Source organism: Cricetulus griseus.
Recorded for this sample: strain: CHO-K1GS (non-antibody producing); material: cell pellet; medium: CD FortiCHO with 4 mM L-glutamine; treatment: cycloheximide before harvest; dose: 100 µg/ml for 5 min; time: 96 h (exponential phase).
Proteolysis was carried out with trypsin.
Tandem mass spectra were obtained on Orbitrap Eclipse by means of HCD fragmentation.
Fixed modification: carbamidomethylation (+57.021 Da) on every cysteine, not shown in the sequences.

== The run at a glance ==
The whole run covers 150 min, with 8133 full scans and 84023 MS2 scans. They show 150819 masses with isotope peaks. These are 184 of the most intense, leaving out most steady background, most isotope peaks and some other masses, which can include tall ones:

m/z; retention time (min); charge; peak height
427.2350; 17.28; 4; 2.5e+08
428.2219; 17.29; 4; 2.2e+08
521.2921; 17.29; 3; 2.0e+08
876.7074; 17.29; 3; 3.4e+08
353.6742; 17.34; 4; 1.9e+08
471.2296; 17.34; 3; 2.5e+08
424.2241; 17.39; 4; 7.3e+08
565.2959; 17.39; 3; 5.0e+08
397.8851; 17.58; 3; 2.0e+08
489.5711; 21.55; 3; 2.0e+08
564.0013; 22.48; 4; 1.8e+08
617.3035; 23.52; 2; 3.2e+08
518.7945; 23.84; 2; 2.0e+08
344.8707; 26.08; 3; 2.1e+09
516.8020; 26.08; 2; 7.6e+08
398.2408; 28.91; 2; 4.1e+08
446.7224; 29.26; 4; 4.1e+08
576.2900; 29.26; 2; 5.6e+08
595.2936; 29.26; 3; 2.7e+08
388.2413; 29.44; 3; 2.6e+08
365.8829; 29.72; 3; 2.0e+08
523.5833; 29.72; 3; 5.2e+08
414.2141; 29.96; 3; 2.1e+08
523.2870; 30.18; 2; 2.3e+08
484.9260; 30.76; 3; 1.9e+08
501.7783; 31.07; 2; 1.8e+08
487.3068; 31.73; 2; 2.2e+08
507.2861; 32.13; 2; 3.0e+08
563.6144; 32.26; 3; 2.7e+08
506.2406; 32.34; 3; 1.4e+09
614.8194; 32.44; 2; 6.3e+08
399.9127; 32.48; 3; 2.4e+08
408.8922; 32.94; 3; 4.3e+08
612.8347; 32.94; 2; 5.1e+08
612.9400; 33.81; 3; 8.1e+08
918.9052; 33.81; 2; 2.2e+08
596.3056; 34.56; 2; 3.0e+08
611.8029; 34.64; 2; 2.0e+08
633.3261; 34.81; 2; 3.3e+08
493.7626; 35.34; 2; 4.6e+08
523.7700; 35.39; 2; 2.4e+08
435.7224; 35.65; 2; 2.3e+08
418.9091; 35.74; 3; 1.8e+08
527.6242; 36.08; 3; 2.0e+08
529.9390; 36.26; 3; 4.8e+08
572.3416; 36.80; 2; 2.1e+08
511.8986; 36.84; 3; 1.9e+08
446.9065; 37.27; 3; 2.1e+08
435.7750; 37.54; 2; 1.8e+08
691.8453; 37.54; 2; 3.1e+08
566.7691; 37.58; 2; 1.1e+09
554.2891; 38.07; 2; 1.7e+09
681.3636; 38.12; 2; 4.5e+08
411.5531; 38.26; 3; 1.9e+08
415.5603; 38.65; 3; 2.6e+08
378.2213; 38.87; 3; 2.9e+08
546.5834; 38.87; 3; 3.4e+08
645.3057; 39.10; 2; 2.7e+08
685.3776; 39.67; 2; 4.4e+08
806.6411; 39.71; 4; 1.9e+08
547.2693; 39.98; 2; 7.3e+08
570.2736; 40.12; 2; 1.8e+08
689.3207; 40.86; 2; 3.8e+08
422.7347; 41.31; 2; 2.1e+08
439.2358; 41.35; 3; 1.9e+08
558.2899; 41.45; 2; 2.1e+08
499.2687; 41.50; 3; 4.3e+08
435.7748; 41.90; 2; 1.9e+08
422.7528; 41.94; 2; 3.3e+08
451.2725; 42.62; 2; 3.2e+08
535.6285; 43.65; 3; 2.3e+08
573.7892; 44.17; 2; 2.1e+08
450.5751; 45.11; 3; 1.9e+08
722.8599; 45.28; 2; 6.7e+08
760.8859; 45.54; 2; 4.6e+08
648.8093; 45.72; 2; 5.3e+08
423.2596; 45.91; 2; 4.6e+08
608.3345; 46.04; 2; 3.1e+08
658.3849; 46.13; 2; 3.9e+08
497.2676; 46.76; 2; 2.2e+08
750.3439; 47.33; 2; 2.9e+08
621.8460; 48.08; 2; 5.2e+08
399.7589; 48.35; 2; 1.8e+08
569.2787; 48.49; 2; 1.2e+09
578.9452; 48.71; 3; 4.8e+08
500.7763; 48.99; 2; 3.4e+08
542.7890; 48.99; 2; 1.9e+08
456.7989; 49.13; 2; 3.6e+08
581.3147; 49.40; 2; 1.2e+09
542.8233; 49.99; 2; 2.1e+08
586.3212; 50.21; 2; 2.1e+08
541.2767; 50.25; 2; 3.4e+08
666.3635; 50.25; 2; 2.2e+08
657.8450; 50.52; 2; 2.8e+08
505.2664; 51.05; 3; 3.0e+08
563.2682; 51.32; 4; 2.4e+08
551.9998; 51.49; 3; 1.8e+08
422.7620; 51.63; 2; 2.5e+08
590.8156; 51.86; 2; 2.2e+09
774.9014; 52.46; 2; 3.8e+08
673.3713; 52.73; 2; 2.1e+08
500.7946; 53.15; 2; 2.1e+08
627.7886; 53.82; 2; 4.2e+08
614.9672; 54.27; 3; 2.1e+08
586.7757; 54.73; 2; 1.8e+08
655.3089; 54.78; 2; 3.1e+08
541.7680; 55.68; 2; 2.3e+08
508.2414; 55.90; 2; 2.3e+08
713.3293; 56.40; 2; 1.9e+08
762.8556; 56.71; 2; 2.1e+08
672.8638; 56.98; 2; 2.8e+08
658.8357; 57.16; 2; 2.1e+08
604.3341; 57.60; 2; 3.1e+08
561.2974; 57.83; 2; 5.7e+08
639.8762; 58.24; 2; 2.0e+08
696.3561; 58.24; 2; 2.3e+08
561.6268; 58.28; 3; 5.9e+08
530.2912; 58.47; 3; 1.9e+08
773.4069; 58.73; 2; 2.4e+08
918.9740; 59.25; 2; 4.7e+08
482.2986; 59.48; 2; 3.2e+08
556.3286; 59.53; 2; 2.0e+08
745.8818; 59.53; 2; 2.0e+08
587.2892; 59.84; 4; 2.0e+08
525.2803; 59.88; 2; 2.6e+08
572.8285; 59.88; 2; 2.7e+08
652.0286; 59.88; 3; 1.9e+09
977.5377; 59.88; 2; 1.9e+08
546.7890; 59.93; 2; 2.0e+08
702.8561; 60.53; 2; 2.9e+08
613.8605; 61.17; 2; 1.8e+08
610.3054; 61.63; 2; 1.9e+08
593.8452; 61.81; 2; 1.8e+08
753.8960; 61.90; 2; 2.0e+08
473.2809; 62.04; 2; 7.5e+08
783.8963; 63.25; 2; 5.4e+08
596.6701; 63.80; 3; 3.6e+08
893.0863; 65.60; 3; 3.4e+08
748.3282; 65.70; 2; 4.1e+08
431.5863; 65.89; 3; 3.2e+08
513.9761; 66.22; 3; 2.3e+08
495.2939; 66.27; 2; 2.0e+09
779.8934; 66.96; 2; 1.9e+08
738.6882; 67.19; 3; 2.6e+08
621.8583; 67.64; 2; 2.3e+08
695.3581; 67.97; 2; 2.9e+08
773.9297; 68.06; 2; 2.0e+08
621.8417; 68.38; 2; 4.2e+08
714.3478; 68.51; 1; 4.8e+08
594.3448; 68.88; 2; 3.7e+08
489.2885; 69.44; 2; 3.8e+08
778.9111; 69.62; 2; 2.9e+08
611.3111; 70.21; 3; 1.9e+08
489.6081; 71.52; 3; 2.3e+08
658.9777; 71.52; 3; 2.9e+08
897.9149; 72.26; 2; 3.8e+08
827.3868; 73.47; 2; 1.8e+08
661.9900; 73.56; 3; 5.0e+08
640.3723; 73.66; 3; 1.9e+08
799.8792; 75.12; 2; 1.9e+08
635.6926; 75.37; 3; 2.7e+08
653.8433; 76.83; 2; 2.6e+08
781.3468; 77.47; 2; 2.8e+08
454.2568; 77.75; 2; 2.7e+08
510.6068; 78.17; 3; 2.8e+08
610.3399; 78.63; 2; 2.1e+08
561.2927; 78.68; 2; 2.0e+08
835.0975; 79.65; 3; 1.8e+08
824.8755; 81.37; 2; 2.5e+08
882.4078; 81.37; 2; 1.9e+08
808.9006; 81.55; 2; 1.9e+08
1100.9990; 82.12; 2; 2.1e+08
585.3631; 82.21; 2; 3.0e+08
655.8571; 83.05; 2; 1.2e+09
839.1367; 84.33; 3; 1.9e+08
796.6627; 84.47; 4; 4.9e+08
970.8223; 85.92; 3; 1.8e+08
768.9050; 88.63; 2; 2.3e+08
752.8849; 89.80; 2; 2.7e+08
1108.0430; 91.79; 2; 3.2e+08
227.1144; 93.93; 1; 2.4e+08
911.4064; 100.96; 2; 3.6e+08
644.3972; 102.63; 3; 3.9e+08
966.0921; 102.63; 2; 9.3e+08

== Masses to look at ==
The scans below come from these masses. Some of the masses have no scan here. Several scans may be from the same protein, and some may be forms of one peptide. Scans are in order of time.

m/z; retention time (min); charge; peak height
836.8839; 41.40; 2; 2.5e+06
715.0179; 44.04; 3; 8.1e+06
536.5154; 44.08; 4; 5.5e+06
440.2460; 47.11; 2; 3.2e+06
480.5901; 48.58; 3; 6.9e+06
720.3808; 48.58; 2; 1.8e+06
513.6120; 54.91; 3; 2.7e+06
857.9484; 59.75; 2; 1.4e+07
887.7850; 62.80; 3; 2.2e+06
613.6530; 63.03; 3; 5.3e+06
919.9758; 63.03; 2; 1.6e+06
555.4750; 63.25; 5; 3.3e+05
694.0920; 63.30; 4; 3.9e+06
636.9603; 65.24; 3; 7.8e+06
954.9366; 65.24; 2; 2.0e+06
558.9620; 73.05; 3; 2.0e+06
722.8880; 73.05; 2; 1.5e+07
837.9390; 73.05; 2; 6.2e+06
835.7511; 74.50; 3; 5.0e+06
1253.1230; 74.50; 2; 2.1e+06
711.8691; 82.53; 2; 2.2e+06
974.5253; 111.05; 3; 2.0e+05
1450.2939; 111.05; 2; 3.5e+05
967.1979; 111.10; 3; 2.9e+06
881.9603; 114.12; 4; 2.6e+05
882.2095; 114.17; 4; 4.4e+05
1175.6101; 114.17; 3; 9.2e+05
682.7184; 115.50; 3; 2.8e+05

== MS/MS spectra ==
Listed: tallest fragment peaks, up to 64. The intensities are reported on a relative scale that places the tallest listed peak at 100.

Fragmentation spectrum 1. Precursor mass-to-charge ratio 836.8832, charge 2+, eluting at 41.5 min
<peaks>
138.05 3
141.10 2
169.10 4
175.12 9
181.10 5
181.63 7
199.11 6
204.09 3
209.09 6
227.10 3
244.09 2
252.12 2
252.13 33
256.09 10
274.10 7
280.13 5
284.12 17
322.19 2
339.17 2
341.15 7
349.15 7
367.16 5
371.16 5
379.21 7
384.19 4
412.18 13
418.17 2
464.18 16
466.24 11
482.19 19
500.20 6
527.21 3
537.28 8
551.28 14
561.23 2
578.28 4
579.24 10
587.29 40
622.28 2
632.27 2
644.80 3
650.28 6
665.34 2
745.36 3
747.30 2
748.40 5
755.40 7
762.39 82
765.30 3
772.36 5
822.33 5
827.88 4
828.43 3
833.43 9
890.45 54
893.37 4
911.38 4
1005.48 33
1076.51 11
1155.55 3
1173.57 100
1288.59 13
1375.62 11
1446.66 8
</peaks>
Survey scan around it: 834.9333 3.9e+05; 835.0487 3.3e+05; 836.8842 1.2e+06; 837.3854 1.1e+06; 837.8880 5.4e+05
Rank 1: EPASDPADGAPQASGFR
ID confidence: 0.99
Protein: Nucleoprotein TPR (Tpr, A0A8C2MUJ2)
Fragment assignments:
175.12: y1
322.19: y2
379.21: y3
466.24: y4
537.28: y5
665.34: y6
762.39: y7
833.43: y8
890.45: y9
1005.48: y10
1076.51: y11
1173.57: y12
587.29: y12^2
1288.59: y13
644.80: y13^2
1375.62: y14
1446.66: y15
772.36: y16^2
227.10: b2
500.20: b5
911.38: b10
745.36: y7-NH3
1155.55: y12-H2O
578.28: y12-H2O^2
209.09: b2-H2O
280.13: b3-H2O
367.16: b4-H2O
482.19: b5-H2O
579.24: b6-H2O
650.28: b7-H2O
765.30: b8-H2O
822.33: b9-H2O
893.37: b10-H2O
199.11: a2
827.88: precursor-H2O^2
141.10: PA-CO internal
169.10: PA internal
244.09: ADG internal
256.09: ASD-H2O internal
274.10: ASD internal
284.12: DPA internal
341.15: PADG internal
371.16: PASD internal
384.19: PQAS internal
412.18: PADGA internal

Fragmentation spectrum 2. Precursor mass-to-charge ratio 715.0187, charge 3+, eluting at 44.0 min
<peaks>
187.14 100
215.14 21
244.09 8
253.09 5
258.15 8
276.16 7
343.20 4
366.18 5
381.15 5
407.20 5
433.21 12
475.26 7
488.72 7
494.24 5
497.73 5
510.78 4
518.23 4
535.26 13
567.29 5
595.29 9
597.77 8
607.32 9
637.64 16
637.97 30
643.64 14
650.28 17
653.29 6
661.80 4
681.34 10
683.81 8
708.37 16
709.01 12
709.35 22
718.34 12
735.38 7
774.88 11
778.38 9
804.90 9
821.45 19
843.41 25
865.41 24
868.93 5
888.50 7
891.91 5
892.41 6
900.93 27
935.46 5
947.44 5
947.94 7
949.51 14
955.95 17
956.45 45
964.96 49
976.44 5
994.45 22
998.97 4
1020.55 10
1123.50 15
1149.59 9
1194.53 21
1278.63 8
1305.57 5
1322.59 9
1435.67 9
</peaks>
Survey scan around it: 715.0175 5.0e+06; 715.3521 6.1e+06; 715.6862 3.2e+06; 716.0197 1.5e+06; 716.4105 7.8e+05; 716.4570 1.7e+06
Rank 1: TIQDHLLQAEESKDQMEK
ID confidence: 0.99
Protein: Nucleoprotein TPR (Tpr, A0A8C2MUJ2)
Fragment assignments:
276.16: y2
407.20: y3
535.26: y4
650.28: y5
778.38: y6
865.41: y7
433.21: y7^2
994.45: y8
497.73: y8^2
1123.50: y9
1194.53: y10
597.77: y10^2
1322.59: y11
661.80: y11^2
1435.67: y12
718.34: y12^2
774.88: y13^2
843.41: y14^2
900.93: y15^2
964.96: y16^2
643.64: y16^3
681.34: y17^3
215.14: b2
343.20: b3
595.29: b5
708.37: b6
821.45: b7
949.51: b8
475.26: b8^2
1020.55: b9
510.78: b9^2
1149.59: b10
1278.63: b11
804.90: b14^2
868.93: b15^2
998.97: b17^2
258.15: y2-H2O
518.23: y4-NH3
976.44: y8-H2O
488.72: y8-H2O^2
1305.57: y11-NH3
653.29: y11-NH3^2
892.41: y15-NH3^2
955.95: y16-H2O^2
956.45: y16-NH3^2
187.14: a2
567.29: a5
709.01: precursor-H2O^3
709.35: precursor-NH3^3
244.09: QD internal
253.09: DH internal
366.18: DHL internal
381.15: QDH internal
494.24: IQDH internal

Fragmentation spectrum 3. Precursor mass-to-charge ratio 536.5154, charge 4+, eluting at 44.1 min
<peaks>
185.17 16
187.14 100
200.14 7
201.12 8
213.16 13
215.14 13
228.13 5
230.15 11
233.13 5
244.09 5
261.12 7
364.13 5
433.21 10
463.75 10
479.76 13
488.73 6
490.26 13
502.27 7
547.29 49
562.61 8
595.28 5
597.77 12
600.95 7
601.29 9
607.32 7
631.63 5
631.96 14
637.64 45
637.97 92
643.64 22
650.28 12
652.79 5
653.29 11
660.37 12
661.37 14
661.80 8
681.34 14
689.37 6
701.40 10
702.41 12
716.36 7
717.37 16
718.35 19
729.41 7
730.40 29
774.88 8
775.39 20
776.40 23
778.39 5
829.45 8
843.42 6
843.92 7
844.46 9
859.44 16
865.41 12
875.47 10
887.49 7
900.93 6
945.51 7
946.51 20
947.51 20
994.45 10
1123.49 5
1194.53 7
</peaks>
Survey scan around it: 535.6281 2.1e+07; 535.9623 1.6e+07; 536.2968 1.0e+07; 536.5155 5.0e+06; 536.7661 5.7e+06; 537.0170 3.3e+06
Same neutral mass as scan 2, in a different charge state and at about the same time. The peaks in common include that scan's y10, y10^2, y11^2, y13^2, y14^2, y15^2, y16^3 and y17^3.
Rank 1: TIQDHLLQAEESKDQMEK
ID confidence: 0.99
Protein: Nucleoprotein TPR (Tpr, A0A8C2MUJ2)
Fragment assignments:
650.28: y5
865.41: y7
433.21: y7^2
994.45: y8
1123.49: y9
1194.53: y10
597.77: y10^2
661.80: y11^2
774.88: y13^2
843.42: y14^2
562.61: y14^3
900.93: y15^2
600.95: y15^3
643.64: y16^3
681.34: y17^3
215.14: b2
595.28: b5
488.73: y8-H2O^2
652.79: y11-H2O^2
653.29: y11-NH3^2
502.27: b9-NH3^2
187.14: a2
601.29: y15^3 iso1
843.92: y14^2 iso1
Probable co-eluting peptide: TKPYIQVDIGGGQTK (3+), giving b2 230.15, b4 490.26, y6 547.29, y7 660.37, y8 775.39, b8 945.51

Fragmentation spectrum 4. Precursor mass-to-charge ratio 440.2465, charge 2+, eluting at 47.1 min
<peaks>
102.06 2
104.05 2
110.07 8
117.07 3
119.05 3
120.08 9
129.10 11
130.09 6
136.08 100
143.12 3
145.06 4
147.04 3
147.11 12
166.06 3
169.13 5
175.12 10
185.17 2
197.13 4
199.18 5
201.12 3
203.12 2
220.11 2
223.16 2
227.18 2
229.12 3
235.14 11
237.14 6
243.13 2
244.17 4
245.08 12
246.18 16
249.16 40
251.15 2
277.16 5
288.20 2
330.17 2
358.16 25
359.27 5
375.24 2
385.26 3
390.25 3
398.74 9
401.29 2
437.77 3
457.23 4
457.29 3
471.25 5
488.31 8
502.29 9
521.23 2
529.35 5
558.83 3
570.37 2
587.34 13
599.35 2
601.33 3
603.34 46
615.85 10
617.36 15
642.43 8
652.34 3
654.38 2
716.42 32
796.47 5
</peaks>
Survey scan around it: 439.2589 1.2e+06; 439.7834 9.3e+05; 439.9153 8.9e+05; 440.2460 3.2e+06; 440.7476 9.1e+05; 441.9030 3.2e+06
Rank 1: YLDEIVK
ID confidence: 0.99
Protein: Nucleoprotein TPR (Tpr, A0A8C2MUJ2)
Fragment assignments:
147.11: y1
246.18: y2
359.27: y3
488.31: y4
603.34: y5
716.42: y6
277.16: b2
521.23: b4
129.10: y1-H2O
130.09: y1-NH3
249.16: a2
201.12: LD-CO internal
229.12: LD internal
243.13: EI internal
245.08: DE internal
358.16: LDE internal
457.23: DEIV internal
471.25: LDEI internal
102.06: immonium E
136.08: immonium Y

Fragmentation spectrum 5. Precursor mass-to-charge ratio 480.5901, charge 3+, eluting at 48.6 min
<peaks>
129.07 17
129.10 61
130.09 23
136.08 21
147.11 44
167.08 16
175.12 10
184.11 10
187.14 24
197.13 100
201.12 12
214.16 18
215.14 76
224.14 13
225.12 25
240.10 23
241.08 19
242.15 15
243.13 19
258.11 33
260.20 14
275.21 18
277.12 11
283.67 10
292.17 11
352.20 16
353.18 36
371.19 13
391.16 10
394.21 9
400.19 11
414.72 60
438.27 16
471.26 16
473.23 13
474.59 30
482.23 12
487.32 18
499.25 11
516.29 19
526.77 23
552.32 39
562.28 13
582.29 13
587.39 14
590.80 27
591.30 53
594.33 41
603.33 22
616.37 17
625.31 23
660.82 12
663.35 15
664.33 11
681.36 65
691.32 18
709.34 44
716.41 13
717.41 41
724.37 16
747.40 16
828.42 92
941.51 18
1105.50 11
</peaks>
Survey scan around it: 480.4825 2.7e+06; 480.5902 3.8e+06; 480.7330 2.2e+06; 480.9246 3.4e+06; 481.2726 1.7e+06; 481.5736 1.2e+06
Rank 1: QLQEIFENYKK
ID confidence: 0.99
Protein: Nucleoprotein TPR (Tpr, A0A8C2MUJ2)
Fragment assignments:
147.11: y1
275.21: y2
438.27: y3
552.32: y4
681.36: y5
828.42: y6
414.72: y6^2
941.51: y7
471.26: y7^2
242.15: b2
499.25: b4
129.10: y1-H2O
130.09: y1-NH3
663.35: y5-H2O
664.33: y5-NH3
526.77: y8-H2O^2
590.80: y9-H2O^2
591.30: y9-NH3^2
224.14: b2-H2O
225.12: b2-NH3
352.20: b3-H2O
353.18: b3-NH3
482.23: b4-NH3
594.33: b5-H2O
214.16: a2
474.59: precursor-H2O^3
240.10: QE-H2O internal
258.11: QE internal
277.12: FE internal
292.17: YK internal
391.16: FEN internal
136.08: immonium Y
Probable co-eluting peptide: LEQMPSKEDAVEHFMK (4+), giving b2 243.13, b3 371.19, y4 562.28, y5 691.32, y9 1105.50

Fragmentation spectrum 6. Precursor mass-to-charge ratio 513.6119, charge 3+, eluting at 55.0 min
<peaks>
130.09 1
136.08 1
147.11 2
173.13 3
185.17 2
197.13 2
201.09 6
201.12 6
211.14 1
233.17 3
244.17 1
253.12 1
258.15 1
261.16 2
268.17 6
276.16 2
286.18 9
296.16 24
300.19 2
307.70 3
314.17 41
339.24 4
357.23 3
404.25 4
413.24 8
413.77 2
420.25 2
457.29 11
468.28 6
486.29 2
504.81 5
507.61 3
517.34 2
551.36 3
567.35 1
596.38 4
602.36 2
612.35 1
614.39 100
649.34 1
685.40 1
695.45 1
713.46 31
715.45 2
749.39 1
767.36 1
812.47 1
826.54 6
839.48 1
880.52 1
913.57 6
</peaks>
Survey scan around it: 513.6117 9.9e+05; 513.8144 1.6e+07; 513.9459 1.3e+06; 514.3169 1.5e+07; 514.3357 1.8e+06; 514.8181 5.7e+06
Rank 1: QLDTEINLHLNTK
ID confidence: 0.90
Protein: Nucleoprotein TPR (Tpr, A0A8C2MUJ2)
Fragment assignments:
147.11: y1
612.35: y5
839.48: y7
649.34: y11^2
130.09: y1-NH3
507.61: precursor-H2O^3

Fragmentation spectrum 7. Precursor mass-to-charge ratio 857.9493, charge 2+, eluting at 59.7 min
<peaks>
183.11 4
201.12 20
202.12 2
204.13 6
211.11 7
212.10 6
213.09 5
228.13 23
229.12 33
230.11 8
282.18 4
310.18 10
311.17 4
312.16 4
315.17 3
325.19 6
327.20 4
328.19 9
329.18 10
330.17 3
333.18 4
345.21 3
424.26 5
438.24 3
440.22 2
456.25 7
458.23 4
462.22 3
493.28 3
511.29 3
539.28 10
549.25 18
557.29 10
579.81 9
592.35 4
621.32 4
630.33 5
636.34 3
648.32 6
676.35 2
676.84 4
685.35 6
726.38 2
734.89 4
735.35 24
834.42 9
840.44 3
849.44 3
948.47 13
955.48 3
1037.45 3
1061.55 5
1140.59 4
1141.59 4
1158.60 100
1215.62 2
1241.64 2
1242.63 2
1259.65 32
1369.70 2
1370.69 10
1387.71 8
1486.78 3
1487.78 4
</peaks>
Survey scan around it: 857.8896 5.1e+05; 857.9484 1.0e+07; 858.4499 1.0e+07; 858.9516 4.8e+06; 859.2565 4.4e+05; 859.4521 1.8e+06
Rank 1: EVVQTPLNVSVSEEGK
ID confidence: 0.99
Protein: Nucleoprotein TPR (Tpr, A0A8C2MUJ2)
Fragment assignments:
204.13: y2
333.18: y3
462.22: y4
549.25: y5
648.32: y6
735.35: y7
834.42: y8
948.47: y9
1061.55: y10
1158.60: y11
579.81: y11^2
1259.65: y12
630.33: y12^2
1387.71: y13
1486.78: y14
229.12: b2
328.19: b3
456.25: b4
557.29: b5
315.17: y3-H2O
1140.59: y11-H2O
1241.64: y12-H2O
1242.63: y12-NH3
621.32: y12-H2O^2
1369.70: y13-H2O
1370.69: y13-NH3
685.35: y13-H2O^2
734.89: y14-H2O^2
211.11: b2-H2O
310.18: b3-H2O
438.24: b4-H2O
539.28: b5-H2O
636.34: b6-H2O
201.12: a2
202.12: QT-CO internal
212.10: QT-H2O internal
228.13: VQ internal
230.11: QT internal
311.17: VQT-H2O internal
325.19: PLN internal
327.20: VVQ internal
329.18: VQT internal
424.26: PLNV internal
511.29: PLNVS internal
1141.59: y11-H2O iso1
1487.78: y14 iso1

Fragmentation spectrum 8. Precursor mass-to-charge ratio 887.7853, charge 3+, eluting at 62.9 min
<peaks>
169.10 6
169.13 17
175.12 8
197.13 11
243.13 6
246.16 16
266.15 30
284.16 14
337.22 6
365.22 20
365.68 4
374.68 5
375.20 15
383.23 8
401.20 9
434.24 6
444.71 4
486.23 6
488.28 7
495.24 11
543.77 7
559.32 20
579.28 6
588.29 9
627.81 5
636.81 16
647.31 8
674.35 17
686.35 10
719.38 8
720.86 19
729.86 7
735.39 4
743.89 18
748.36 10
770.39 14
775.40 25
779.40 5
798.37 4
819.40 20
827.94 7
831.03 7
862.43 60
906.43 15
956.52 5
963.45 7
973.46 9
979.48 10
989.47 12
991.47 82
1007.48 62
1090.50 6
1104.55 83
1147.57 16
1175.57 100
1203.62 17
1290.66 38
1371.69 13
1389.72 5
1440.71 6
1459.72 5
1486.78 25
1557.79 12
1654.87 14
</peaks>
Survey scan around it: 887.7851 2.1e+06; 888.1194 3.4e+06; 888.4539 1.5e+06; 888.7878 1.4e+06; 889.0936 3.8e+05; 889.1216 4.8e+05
Rank 1: RSSTSQTASTPAPVSVIESTDAIEAR
ID confidence: 0.99
Protein: Nucleoprotein TPR (Tpr, A0A8C2MUJ2)
Fragment assignments:
175.12: y1
246.16: y2
375.20: y3
488.28: y4
559.32: y5
674.35: y6
775.40: y7
862.43: y8
991.47: y9
1104.55: y10
1203.62: y11
1290.66: y12
1389.72: y13
1486.78: y14
743.89: y14^2
1654.87: y16
827.94: y16^2
647.31: b6
748.36: b7
374.68: b7^2
819.40: b8
906.43: b9
1007.48: b10
1175.57: b12
588.29: b12^2
636.81: b13^2
1371.69: b14
686.35: b14^2
729.86: b15^2
1557.79: b16
779.40: b16^2
973.46: y9-H2O
365.68: b7-H2O^2
401.20: b8-H2O^2
444.71: b9-H2O^2
989.47: b10-H2O
495.24: b10-H2O^2
543.77: b11-H2O^2
579.28: b12-H2O^2
627.81: b13-H2O^2
1440.71: b15-H2O
720.86: b15-H2O^2
770.39: b16-H2O^2
979.48: a10
1147.57: a12
169.10: PA internal
169.13: PV-CO internal
197.13: PV internal
243.13: IE internal
266.15: PAP internal
284.16: PVS internal
365.22: PAPV internal
383.23: PVSV internal

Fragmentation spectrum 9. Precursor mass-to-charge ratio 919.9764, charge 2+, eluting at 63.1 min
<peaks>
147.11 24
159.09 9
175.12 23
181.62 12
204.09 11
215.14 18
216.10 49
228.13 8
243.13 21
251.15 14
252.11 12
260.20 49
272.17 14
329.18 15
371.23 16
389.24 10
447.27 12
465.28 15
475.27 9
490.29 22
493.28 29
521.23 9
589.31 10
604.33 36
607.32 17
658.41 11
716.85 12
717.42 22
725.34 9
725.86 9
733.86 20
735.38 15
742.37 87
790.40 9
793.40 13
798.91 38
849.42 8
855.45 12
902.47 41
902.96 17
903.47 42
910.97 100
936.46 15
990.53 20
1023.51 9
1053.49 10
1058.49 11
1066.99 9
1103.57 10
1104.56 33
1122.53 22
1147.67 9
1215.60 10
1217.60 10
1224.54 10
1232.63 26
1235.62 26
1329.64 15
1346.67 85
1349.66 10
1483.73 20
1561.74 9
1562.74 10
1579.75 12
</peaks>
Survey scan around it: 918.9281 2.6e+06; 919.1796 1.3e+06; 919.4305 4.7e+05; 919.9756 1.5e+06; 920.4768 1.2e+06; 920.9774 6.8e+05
Rank 1: ELLHNQNSWLNTELK
ID confidence: 0.99
Protein: Nucleoprotein TPR (Tpr, A0A8C2MUJ2)
Fragment assignments:
147.11: y1
260.20: y2
389.24: y3
490.29: y4
604.33: y5
717.42: y6
990.53: y8
1232.63: y10
1346.67: y11
1483.73: y12
742.37: y12^2
798.91: y13^2
855.45: y14^2
243.13: b2
493.28: b4
607.32: b5
735.38: b6
849.42: b7
936.46: b8
1122.53: b9
1235.62: b10
1349.66: b11
725.86: b12^2
1579.75: b13
371.23: y3-H2O
1215.60: y10-NH3
1329.64: y11-NH3
733.86: y12-NH3^2
790.40: y13-NH3^2
475.27: b4-H2O
589.31: b5-H2O
1217.60: b10-H2O
716.85: b12-H2O^2
1561.74: b13-H2O
1562.74: b13-NH3
215.14: a2
465.28: a4
910.97: precursor-H2O^2
216.10: NT internal
228.13: LN internal
251.15: LH internal
252.11: HN internal
329.18: LNT internal
159.09: immonium W

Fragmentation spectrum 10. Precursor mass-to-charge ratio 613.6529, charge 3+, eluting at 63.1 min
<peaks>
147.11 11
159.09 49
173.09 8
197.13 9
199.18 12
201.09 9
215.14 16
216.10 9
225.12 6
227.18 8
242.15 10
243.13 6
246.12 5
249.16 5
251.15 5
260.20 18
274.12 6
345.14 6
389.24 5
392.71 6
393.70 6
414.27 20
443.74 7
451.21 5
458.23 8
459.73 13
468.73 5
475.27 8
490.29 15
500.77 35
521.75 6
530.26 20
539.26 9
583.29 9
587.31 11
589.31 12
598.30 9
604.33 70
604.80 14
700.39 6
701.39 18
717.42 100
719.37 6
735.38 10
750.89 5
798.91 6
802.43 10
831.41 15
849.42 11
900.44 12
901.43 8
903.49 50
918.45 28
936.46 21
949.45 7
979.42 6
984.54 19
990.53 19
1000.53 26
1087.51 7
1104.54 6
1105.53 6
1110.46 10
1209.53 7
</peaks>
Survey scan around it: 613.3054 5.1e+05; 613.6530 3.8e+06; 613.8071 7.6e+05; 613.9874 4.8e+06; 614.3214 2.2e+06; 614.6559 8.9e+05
Same neutral mass as scan 9, in a different charge state and at about the same time. The peaks in common include scan 9's y1, y2, y3, y4, y5, y6, y8 and y13^2.
Rank 1: ELLHNQNSWLNTELK
ID confidence: 0.99
Protein: Nucleoprotein TPR (Tpr, A0A8C2MUJ2)
Fragment assignments:
147.11: y1
260.20: y2
389.24: y3
490.29: y4
604.33: y5
717.42: y6
903.49: y7
990.53: y8
798.91: y13^2
243.13: b2
735.38: b6
849.42: b7
936.46: b8
468.73: b8^2
587.31: y5-NH3
700.39: y6-NH3
443.74: y7-NH3^2
225.12: b2-H2O
475.27: b4-H2O
589.31: b5-H2O
831.41: b7-H2O
918.45: b8-H2O
459.73: b8-H2O^2
215.14: a2
199.18: LL-CO internal
216.10: NT internal
227.18: LL internal
246.12: SW-CO internal
251.15: LH internal
274.12: SW internal
345.14: NTE internal
458.23: LNTE internal
159.09: immonium W

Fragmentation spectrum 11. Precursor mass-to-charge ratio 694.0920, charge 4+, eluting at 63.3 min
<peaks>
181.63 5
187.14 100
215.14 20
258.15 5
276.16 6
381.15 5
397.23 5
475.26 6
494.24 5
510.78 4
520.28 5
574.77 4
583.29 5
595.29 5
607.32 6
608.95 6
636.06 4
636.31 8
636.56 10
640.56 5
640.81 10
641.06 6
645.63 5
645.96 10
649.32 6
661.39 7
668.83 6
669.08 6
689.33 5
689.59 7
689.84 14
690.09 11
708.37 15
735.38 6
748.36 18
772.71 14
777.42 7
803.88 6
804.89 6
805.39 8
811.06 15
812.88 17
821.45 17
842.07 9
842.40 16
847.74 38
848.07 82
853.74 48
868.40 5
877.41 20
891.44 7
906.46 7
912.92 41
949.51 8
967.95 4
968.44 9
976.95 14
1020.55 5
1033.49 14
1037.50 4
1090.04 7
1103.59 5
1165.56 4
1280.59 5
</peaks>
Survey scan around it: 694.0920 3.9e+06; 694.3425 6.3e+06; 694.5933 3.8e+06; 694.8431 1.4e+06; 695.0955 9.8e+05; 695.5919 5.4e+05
Relative to scan 2, this peptide measures about 630.30 Da heavier. Recurring here: scan 2's b6, b7, b8, b8^2, b9, b9^2, b14^2 and y2. Shifted by that mass, divided by the ion's charge: that scan's y3 to 1037.50 (y8 here), y4 to 1165.56 (y9 here), y5 to 1280.59 (y10 here), y7^2 to 748.36 (y12^2 here), y8^2 to 812.88 (y13^2 here).
Rank 1: TIQDHLLQAEESKDQMEKEMLEK
ID confidence: 0.99
Protein: Nucleoprotein TPR (Tpr, A0A8C2MUJ2)
Fragment assignments:
276.16: y2
520.28: y4
649.32: y5
777.42: y6
906.46: y7
1037.50: y8
1165.56: y9
583.29: y9^2
1280.59: y10
748.36: y12^2
812.88: y13^2
877.41: y14^2
912.92: y15^2
608.95: y15^3
976.95: y16^2
1033.49: y17^2
689.33: y17^3
1090.04: y18^2
772.71: y19^3
811.06: y20^3
853.74: y21^3
640.56: y21^4
891.44: y22^3
668.83: y22^4
215.14: b2
595.29: b5
708.37: b6
821.45: b7
949.51: b8
475.26: b8^2
1020.55: b9
510.78: b9^2
804.89: b14^2
258.15: y2-H2O
574.77: y9-NH3^2
803.88: y13-H2O^2
868.40: y14-H2O^2
967.95: y16-H2O^2
968.44: y16-NH3^2
187.14: a2
689.59: precursor-H2O^4
689.84: precursor-NH3^4
381.15: QDH internal
494.24: IQDH internal
640.81: y21^4 iso1
641.06: y21^4 iso2
669.08: y22^4 iso1
690.09: precursor-NH3^4 iso1
805.39: b14^2 iso1

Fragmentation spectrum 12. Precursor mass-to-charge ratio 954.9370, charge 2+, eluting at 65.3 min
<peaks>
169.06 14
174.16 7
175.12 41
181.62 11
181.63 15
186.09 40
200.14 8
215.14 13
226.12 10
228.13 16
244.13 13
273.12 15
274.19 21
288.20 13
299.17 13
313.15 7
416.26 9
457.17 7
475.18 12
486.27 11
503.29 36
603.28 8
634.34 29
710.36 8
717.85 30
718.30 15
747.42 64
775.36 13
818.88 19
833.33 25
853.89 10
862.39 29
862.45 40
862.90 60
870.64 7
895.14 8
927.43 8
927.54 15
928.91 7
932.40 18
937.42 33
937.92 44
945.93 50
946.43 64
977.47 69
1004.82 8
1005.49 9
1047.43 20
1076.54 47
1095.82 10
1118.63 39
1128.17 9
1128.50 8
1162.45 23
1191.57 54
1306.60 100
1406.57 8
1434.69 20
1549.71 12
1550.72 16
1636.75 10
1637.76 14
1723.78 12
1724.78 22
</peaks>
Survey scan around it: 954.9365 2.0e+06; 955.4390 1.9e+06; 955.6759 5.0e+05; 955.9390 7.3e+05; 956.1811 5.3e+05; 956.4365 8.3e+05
Rank 1: GQSSDKDDVDDLMSQLR
ID confidence: 0.99
Protein: Nucleoprotein TPR (Tpr, A0A8C2MUJ2)
Fragment assignments:
175.12: y1
288.20: y2
416.26: y3
503.29: y4
634.34: y5
747.42: y6
862.45: y7
977.47: y8
1076.54: y9
1191.57: y10
1306.60: y11
1434.69: y12
717.85: y12^2
1549.71: y13
775.36: y13^2
1636.75: y14
818.88: y14^2
1723.78: y15
186.09: b2
273.12: b3
475.18: b5
603.28: b6
718.30: b7
833.33: b8
932.40: b9
1047.43: b10
1162.45: b11
1406.57: b13
486.27: y4-NH3
853.89: y15-NH3^2
169.06: b2-NH3
457.17: b5-H2O
945.93: precursor-H2O^2
946.43: precursor-NH3^2
244.13: DK internal
1550.72: y13 iso1
1637.76: y14 iso1
1724.78: y15 iso1

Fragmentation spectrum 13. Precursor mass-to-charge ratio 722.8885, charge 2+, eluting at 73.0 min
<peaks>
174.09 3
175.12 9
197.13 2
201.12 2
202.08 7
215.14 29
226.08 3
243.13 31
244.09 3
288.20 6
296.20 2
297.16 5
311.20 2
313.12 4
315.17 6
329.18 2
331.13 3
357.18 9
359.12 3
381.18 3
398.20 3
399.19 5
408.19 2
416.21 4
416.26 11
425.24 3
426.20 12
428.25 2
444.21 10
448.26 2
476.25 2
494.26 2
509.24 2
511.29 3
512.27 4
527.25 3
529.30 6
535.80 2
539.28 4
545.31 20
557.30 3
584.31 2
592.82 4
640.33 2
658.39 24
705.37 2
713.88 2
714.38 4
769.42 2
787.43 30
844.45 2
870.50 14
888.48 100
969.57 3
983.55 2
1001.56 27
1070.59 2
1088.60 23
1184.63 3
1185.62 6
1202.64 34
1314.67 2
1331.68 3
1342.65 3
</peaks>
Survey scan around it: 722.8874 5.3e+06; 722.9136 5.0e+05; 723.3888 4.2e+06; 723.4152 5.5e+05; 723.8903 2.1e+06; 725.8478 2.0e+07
Rank 1: LENSLTELEQLR
ID confidence: 0.99
Protein: Nucleoprotein TPR (Tpr, A0A8C2MUJ2)
Fragment assignments:
175.12: y1
288.20: y2
416.26: y3
545.31: y4
658.39: y5
787.43: y6
888.48: y7
1001.56: y8
1088.60: y9
1202.64: y10
1331.68: y11
243.13: b2
357.18: b3
444.21: b4
557.30: b5
769.42: y6-H2O
983.55: y8-H2O
1070.59: y9-H2O
535.80: y9-H2O^2
1184.63: y10-H2O
1185.62: y10-NH3
592.82: y10-H2O^2
1314.67: y11-NH3
426.20: b4-H2O
539.28: b5-H2O
640.33: b6-H2O
215.14: a2
329.18: a3
416.21: a4
529.30: a5
713.88: precursor-H2O^2
714.38: precursor-NH3^2
174.09: NS-CO internal
201.12: SL internal
202.08: NS internal
226.08: EN-H2O internal
244.09: EN internal
297.16: NSL-H2O internal
313.12: ENS-H2O internal
315.17: NSL internal
331.13: ENS internal

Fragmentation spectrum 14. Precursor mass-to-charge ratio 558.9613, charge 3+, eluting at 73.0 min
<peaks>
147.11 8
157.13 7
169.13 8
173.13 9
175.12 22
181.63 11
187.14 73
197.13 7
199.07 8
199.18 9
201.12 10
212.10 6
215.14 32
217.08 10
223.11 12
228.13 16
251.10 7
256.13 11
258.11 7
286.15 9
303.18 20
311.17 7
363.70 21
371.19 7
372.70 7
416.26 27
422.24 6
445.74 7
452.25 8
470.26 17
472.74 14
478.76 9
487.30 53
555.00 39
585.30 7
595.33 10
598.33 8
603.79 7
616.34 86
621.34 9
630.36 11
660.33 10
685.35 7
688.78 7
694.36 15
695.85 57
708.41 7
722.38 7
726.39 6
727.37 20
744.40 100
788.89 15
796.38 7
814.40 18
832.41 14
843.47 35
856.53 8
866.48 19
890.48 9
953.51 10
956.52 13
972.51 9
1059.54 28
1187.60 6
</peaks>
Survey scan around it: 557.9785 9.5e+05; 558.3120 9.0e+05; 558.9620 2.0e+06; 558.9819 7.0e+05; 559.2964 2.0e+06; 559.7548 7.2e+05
Rank 1: TLSSVQSEVQEALQR
ID confidence: 0.99
Protein: Nucleoprotein TPR (Tpr, A0A8C2MUJ2)
Fragment assignments:
175.12: y1
303.18: y2
416.26: y3
487.30: y4
744.40: y6
372.70: y6^2
843.47: y7
422.24: y7^2
972.51: y8
1187.60: y10
215.14: b2
832.41: b8
1059.54: b10
286.15: y2-NH3
726.39: y6-H2O
727.37: y6-NH3
363.70: y6-H2O^2
585.30: y10-H2O^2
197.13: b2-H2O
371.19: b4-H2O
470.26: b5-H2O
598.33: b6-H2O
685.35: b7-H2O
814.40: b8-H2O
187.14: a2
173.13: LS-CO internal
199.07: SE-H2O internal
201.12: LS internal
217.08: SE internal
228.13: VQ internal
258.11: QE internal

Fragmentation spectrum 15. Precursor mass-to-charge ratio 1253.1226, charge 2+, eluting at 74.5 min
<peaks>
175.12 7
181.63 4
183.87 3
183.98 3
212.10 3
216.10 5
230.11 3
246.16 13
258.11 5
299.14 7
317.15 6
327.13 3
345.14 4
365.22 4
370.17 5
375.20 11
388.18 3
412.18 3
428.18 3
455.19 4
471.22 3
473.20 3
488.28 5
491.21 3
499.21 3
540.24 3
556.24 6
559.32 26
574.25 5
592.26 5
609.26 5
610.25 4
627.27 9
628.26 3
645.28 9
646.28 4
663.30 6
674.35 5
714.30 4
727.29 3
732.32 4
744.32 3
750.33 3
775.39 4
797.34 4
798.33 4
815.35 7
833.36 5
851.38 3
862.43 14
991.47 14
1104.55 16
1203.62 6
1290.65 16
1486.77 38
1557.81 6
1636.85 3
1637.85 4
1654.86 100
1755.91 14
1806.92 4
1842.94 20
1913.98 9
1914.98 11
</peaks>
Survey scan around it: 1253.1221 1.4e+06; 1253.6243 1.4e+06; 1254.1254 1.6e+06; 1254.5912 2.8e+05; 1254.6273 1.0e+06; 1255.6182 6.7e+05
Compared with scan 8, the neutral mass is about 156.10 Da lighter. Recurring here: that scan's y7, y8, y9, y10, y11, y12, y14 and y16. Moved by the same mass: that scan's b6 to 491.21 (b5 here), b7 to 592.26 (b6 here), b8 to 663.30 (b7 here), b9 to 750.33 (b8 here), b10 to 851.38 (b9 here).
Rank 1: SSTSQTASTPAPVSVIESTDAIEAR
ID confidence: 0.99
Protein: Nucleoprotein TPR (Tpr, A0A8C2MUJ2)
Fragment assignments:
175.12: y1
246.16: y2
375.20: y3
488.28: y4
559.32: y5
674.35: y6
775.39: y7
862.43: y8
991.47: y9
1104.55: y10
1203.62: y11
1290.65: y12
1486.77: y14
1557.81: y15
1654.86: y16
1755.91: y17
1842.94: y18
1913.98: y19
491.21: b5
592.26: b6
663.30: b7
750.33: b8
851.38: b9
1636.85: y16-H2O
1637.85: y16-NH3
258.11: b3-H2O
345.14: b4-H2O
473.20: b5-H2O
574.25: b6-H2O
645.28: b7-H2O
732.32: b8-H2O
833.36: b9-H2O
212.10: QT-H2O internal
216.10: SQ internal
230.11: QT internal
299.14: TSQ-H2O internal
317.15: TSQ internal
365.22: PAPV internal
388.18: SQTA internal
1914.98: y19 iso1

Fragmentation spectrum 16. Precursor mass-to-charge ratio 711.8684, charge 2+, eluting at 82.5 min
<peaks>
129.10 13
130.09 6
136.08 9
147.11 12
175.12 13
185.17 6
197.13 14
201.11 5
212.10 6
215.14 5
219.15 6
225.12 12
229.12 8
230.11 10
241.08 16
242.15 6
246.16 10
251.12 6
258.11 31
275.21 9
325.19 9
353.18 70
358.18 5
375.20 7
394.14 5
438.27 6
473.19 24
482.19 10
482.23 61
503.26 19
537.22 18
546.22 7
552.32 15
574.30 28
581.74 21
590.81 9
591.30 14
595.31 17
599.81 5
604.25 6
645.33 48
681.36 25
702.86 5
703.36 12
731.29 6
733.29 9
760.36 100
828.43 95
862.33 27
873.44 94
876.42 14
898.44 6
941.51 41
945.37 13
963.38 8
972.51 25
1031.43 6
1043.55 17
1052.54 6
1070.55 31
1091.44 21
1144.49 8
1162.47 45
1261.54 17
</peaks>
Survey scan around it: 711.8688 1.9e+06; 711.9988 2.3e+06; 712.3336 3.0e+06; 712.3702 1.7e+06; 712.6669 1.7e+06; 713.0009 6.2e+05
Against scan 5, this peptide measures about 17.03 Da lighter. Shared peaks include that scan's y1, y2, y3, y4, y5, y6 and y7. Shifted by that mass: that scan's b2 to 225.12, b4 to 482.23.
Rank 1: (-17.03)-QLQEIFENYKK
ID confidence: 0.99
Protein: Nucleoprotein TPR (Tpr, A0A8C2MUJ2)
Fragment assignments:
147.11: y1
275.21: y2
438.27: y3
552.32: y4
681.36: y5
828.43: y6
941.51: y7
1070.55: y8
599.81: y9^2
225.12: b2
353.18: b3
482.23: b4
595.31: b5
129.10: y1-H2O
130.09: y1-NH3
1052.54: y8-H2O
590.81: y9-H2O^2
591.30: y9-NH3^2
197.13: a2
325.19: a3
702.86: precursor-H2O^2
703.36: precursor-NH3^2
136.08: immonium Y

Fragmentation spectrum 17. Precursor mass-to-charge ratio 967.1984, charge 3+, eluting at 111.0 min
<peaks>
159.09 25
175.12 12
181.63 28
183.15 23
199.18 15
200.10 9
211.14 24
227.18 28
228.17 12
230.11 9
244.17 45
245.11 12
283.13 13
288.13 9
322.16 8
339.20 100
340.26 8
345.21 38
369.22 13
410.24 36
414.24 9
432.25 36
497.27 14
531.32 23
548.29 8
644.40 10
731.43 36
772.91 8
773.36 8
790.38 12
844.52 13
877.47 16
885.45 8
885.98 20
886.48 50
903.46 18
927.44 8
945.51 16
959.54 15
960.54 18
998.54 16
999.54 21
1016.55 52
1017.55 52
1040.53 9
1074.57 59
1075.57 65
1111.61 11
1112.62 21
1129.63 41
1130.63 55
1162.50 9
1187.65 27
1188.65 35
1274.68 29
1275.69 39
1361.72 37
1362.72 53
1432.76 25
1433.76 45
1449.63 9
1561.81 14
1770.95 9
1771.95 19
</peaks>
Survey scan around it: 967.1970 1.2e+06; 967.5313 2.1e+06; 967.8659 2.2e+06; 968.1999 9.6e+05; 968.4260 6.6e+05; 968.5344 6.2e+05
Rank 1: ILLSQTTGMAIPLQASSLDDISLVSTPK
ID confidence: 0.99
Protein: Nucleoprotein TPR (Tpr, A0A8C2MUJ2)
Fragment assignments:
244.17: y2
345.21: y3
432.25: y4
531.32: y5
644.40: y6
731.43: y7
844.52: y8
959.54: y9
1074.57: y10
1187.65: y11
1274.68: y12
1361.72: y13
1432.76: y14
1770.95: y17
885.98: y17^2
227.18: b2
340.26: b3
945.51: b9
1016.55: b10
1129.63: b11
414.24: y4-H2O
877.47: y17-NH3^2
998.54: b10-H2O
1111.61: b11-H2O
199.18: a2
183.15: IP-CO internal
200.10: QA internal
211.14: IP internal
230.11: QT internal
339.20: PLQ internal
410.24: PLQA internal
497.27: PLQAS internal
960.54: y9 iso1
1017.55: b10 iso1
1075.57: y10 iso1
1130.63: b11 iso1
1188.65: y11 iso1
1275.69: y12 iso1
1362.72: y13 iso1
1771.95: y17 iso1

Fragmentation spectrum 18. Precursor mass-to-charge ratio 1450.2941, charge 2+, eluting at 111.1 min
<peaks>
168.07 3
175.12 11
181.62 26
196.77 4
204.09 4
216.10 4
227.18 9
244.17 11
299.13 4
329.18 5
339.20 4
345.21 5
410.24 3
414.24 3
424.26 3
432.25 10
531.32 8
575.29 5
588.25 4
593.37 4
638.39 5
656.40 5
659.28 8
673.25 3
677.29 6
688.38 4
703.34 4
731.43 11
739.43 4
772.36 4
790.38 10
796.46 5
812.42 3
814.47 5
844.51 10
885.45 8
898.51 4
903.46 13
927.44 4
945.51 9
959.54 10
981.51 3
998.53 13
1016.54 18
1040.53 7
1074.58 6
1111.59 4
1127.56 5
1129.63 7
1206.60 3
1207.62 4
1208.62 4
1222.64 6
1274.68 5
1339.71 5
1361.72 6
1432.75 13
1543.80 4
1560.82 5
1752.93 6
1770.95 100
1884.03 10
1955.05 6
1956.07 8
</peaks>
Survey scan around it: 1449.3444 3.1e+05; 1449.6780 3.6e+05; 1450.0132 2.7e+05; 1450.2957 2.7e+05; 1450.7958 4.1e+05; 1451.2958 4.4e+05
Same neutral mass as scan 17, at another charge and at about the same time. The peaks in common include that scan's y7, y8, y9, y10, y12, y13, y14 and y17.
Rank 1: ILLSQTTGMAIPLQASSLDDISLVSTPK
ID confidence: 0.99
Protein: Nucleoprotein TPR (Tpr, A0A8C2MUJ2)
Fragment assignments:
244.17: y2
345.21: y3
432.25: y4
531.32: y5
731.43: y7
844.51: y8
959.54: y9
1074.58: y10
1274.68: y12
1361.72: y13
1432.75: y14
1560.82: y15
1770.95: y17
1884.03: y18
1955.05: y19
227.18: b2
656.40: b6
814.47: b8
945.51: b9
1016.54: b10
1129.63: b11
414.24: y4-H2O
1543.80: y15-NH3
1752.93: y17-H2O
638.39: b6-H2O
739.43: b7-H2O
796.46: b8-H2O
998.53: b10-H2O
216.10: SQ internal
329.18: LSQ internal
339.20: PLQ internal
410.24: PLQA internal
1956.07: y19 iso1

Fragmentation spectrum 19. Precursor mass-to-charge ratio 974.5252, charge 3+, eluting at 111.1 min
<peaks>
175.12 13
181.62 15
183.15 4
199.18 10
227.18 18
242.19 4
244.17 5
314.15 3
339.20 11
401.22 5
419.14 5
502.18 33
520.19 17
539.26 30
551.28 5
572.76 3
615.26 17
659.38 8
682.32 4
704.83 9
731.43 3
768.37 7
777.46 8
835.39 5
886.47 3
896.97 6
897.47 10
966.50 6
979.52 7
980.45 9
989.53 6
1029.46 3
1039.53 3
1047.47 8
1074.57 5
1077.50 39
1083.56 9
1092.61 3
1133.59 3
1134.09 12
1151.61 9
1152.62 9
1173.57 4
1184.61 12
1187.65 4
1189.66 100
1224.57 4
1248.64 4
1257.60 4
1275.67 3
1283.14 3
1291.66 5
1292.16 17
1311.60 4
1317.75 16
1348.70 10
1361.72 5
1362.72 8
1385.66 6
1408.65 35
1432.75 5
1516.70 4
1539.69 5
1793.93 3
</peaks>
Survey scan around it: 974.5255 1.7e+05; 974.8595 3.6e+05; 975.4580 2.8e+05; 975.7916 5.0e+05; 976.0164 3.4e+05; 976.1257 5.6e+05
Rank 1: no reliable match

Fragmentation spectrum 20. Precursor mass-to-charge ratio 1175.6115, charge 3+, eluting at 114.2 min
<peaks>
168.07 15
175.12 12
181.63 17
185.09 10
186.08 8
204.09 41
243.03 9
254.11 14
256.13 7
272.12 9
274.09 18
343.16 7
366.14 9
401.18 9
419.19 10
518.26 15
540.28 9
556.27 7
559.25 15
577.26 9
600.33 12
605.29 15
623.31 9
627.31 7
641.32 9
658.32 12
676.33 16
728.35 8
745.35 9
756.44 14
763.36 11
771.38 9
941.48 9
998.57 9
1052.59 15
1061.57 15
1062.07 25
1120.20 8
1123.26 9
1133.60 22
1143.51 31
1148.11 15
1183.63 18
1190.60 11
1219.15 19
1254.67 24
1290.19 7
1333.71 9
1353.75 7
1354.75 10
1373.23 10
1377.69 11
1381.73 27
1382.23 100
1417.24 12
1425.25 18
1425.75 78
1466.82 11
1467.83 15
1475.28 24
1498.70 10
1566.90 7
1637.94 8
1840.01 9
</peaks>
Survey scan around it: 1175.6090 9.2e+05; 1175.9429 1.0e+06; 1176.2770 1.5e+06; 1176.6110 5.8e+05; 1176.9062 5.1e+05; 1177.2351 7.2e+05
Rank 1: ASPSSFVSPSAAAAATPADMAAVLQQVLERPELNK
ID confidence: 0.90
Protein: Nucleoprotein TPR (Tpr, A0A8C2MUJ2)
Fragment assignments:
600.33: y5
756.44: y6
998.57: y8
1353.75: y11
1061.57: y19^2
1381.73: y27^2
1425.25: y28^2
256.13: b3
343.16: b4
577.26: b6
676.33: b7
763.36: b8
1373.23: y27-NH3^2
559.25: b6-H2O
658.32: b7-H2O
745.35: b8-H2O
254.11: SPS-H2O internal
272.12: SPS internal
419.19: PSSF internal
518.26: PSSFV internal
605.29: PSSFVS internal
1062.07: y19^2 iso1
1354.75: y11 iso1

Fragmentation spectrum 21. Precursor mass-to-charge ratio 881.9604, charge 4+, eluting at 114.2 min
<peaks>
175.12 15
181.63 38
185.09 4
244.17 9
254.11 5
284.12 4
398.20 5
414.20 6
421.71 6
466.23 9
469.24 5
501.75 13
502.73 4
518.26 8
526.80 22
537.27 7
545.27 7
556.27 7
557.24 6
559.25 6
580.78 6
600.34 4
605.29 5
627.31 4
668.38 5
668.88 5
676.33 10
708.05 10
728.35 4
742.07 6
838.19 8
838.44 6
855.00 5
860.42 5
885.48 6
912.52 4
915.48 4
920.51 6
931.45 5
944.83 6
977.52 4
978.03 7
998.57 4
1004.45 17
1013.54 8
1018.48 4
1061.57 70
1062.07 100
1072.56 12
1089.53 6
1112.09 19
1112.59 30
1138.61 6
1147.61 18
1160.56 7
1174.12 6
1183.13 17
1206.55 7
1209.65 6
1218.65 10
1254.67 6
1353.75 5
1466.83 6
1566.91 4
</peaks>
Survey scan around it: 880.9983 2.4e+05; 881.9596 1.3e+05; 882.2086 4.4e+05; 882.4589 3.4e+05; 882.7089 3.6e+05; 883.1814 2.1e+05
The same neutral mass as scan 20, at another charge and at about the same time. The peaks in common include that scan's b7, y5, y8, y11 and y19^2.
Rank 1: ASPSSFVSPSAAAAATPADMAAVLQQVLERPELNK
ID confidence: 0.90
Protein: Nucleoprotein TPR (Tpr, A0A8C2MUJ2)
Fragment assignments:
600.34: y5
885.48: y7
998.57: y8
1353.75: y11
1466.83: y12
977.52: y17^2
1061.57: y19^2
708.05: y19^3
1112.09: y20^2
1147.61: y21^2
1183.13: y22^2
1218.65: y23^2
676.33: b7
860.42: b9
1018.48: b11
1089.53: b12
1160.56: b13
668.38: y11-H2O^2
1138.61: y21-H2O^2
1174.12: y22-H2O^2
1209.65: y23-H2O^2
559.25: b6-H2O
284.12: PAD internal
398.20: PSAAA internal
469.24: PSAAAA internal
518.26: PSSFV internal
557.24: PADMAA internal
605.29: PSSFVS internal
668.88: y11-H2O^2 iso1
978.03: y17^2 iso1
1062.07: y19^2 iso1
1112.59: y20^2 iso1

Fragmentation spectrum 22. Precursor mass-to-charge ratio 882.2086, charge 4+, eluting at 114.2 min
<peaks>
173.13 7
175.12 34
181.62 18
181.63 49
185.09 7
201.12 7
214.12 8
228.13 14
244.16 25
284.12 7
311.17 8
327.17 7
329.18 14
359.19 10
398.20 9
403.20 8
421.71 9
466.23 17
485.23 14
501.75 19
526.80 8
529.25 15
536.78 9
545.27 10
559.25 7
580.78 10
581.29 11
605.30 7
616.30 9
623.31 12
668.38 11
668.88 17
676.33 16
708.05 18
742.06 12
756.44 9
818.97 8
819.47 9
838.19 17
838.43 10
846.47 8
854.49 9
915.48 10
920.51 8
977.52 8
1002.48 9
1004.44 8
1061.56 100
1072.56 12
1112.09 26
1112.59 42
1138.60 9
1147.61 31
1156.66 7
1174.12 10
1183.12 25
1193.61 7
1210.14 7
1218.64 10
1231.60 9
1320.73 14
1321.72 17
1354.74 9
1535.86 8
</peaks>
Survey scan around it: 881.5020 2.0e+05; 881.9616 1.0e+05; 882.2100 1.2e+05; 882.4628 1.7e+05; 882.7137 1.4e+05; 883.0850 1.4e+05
Rank 1: ASPSSFVSPSAAAAATPADMAAVLQQVLERPELNK with an M+1 precursor
ID confidence: 0.90
Protein: Nucleoprotein TPR (Tpr, A0A8C2MUJ2)
Fragment assignments:
756.44: y6
818.97: y14^2
854.49: y15^2
977.52: y17^2
1061.56: y19^2
708.05: y19^3
1112.09: y20^2
1147.61: y21^2
1183.12: y22^2
1218.64: y23^2
676.33: b7
1231.60: b14
668.38: y11-H2O^2
1138.60: y21-H2O^2
1174.12: y22-H2O^2
1210.14: y23-NH3^2
559.25: b6-H2O
228.13: a3
214.12: AAA internal
284.12: PAD internal
327.17: PSAA internal
398.20: PSAAA internal
668.88: y11-H2O^2 iso1
819.47: y14^2 iso1
1112.59: y20^2 iso1

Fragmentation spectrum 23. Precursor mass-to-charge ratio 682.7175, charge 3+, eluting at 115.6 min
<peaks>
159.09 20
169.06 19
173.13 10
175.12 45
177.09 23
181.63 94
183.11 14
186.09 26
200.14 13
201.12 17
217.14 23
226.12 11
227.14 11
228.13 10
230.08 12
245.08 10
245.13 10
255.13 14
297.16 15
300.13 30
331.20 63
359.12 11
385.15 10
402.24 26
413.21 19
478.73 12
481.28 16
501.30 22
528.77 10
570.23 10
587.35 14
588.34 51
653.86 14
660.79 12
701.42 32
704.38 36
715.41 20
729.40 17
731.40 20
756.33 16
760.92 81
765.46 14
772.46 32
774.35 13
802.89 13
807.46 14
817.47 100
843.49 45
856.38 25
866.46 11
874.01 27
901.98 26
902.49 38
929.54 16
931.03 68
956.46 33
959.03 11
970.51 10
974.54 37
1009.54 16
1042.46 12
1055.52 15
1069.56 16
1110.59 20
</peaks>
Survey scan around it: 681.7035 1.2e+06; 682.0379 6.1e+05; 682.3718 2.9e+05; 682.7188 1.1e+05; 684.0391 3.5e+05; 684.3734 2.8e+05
Rank 1: none found

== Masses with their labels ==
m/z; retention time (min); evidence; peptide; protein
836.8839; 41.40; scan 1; EPASDPADGAPQASGFR; Tpr
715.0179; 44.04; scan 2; TIQDHLLQAEESKDQMEK; Tpr
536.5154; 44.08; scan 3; TIQDHLLQAEESKDQMEK; Tpr
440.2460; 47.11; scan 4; YLDEIVK; Tpr
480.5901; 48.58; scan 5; QLQEIFENYKK; Tpr
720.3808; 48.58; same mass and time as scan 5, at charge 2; QLQEIFENYKK; Tpr
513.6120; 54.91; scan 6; QLDTEINLHLNTK; Tpr
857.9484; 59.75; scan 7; EVVQTPLNVSVSEEGK; Tpr
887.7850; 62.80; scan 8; RSSTSQTASTPAPVSVIESTDAIEAR; Tpr
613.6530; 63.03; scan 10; ELLHNQNSWLNTELK; Tpr
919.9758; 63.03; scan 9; ELLHNQNSWLNTELK; Tpr
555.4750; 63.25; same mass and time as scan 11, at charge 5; TIQDHLLQAEESKDQMEKEMLEK; Tpr
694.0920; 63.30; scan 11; TIQDHLLQAEESKDQMEKEMLEK; Tpr
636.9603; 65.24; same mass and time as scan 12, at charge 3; GQSSDKDDVDDLMSQLR; Tpr
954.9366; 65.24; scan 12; GQSSDKDDVDDLMSQLR; Tpr
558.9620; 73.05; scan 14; TLSSVQSEVQEALQR; Tpr
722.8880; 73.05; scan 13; LENSLTELEQLR; Tpr
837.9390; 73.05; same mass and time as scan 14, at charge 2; TLSSVQSEVQEALQR; Tpr
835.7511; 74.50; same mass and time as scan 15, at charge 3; SSTSQTASTPAPVSVIESTDAIEAR; Tpr
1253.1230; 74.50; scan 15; SSTSQTASTPAPVSVIESTDAIEAR; Tpr
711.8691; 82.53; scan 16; (-17.03)-QLQEIFENYKK; Tpr
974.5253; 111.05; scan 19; unlabelled; -
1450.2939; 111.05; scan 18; ILLSQTTGMAIPLQASSLDDISLVSTPK; Tpr
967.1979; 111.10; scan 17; ILLSQTTGMAIPLQASSLDDISLVSTPK; Tpr
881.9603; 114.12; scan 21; ASPSSFVSPSAAAAATPADMAAVLQQVLERPELNK; Tpr
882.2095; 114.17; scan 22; ASPSSFVSPSAAAAATPADMAAVLQQVLERPELNK with an M+1 precursor; Tpr
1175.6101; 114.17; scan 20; ASPSSFVSPSAAAAATPADMAAVLQQVLERPELNK; Tpr
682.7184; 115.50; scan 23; unlabelled; -

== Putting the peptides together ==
- Scans 1, 2, 3, 4, 5, 6, 7, 8, 9, 10, 11, 12, 13, 14, 15, 16, 17, 18, 20, 21 and 22: 15 peptides of Nucleoprotein TPR (Tpr, A0A8C2MUJ2). These scans cover residues 35-86, 258-272, 393-415, 492-498, 653-664, 686-739, 744-754, 949-961, 996-1012, 1109-1123 and 1246-1261 of its 2431 residues.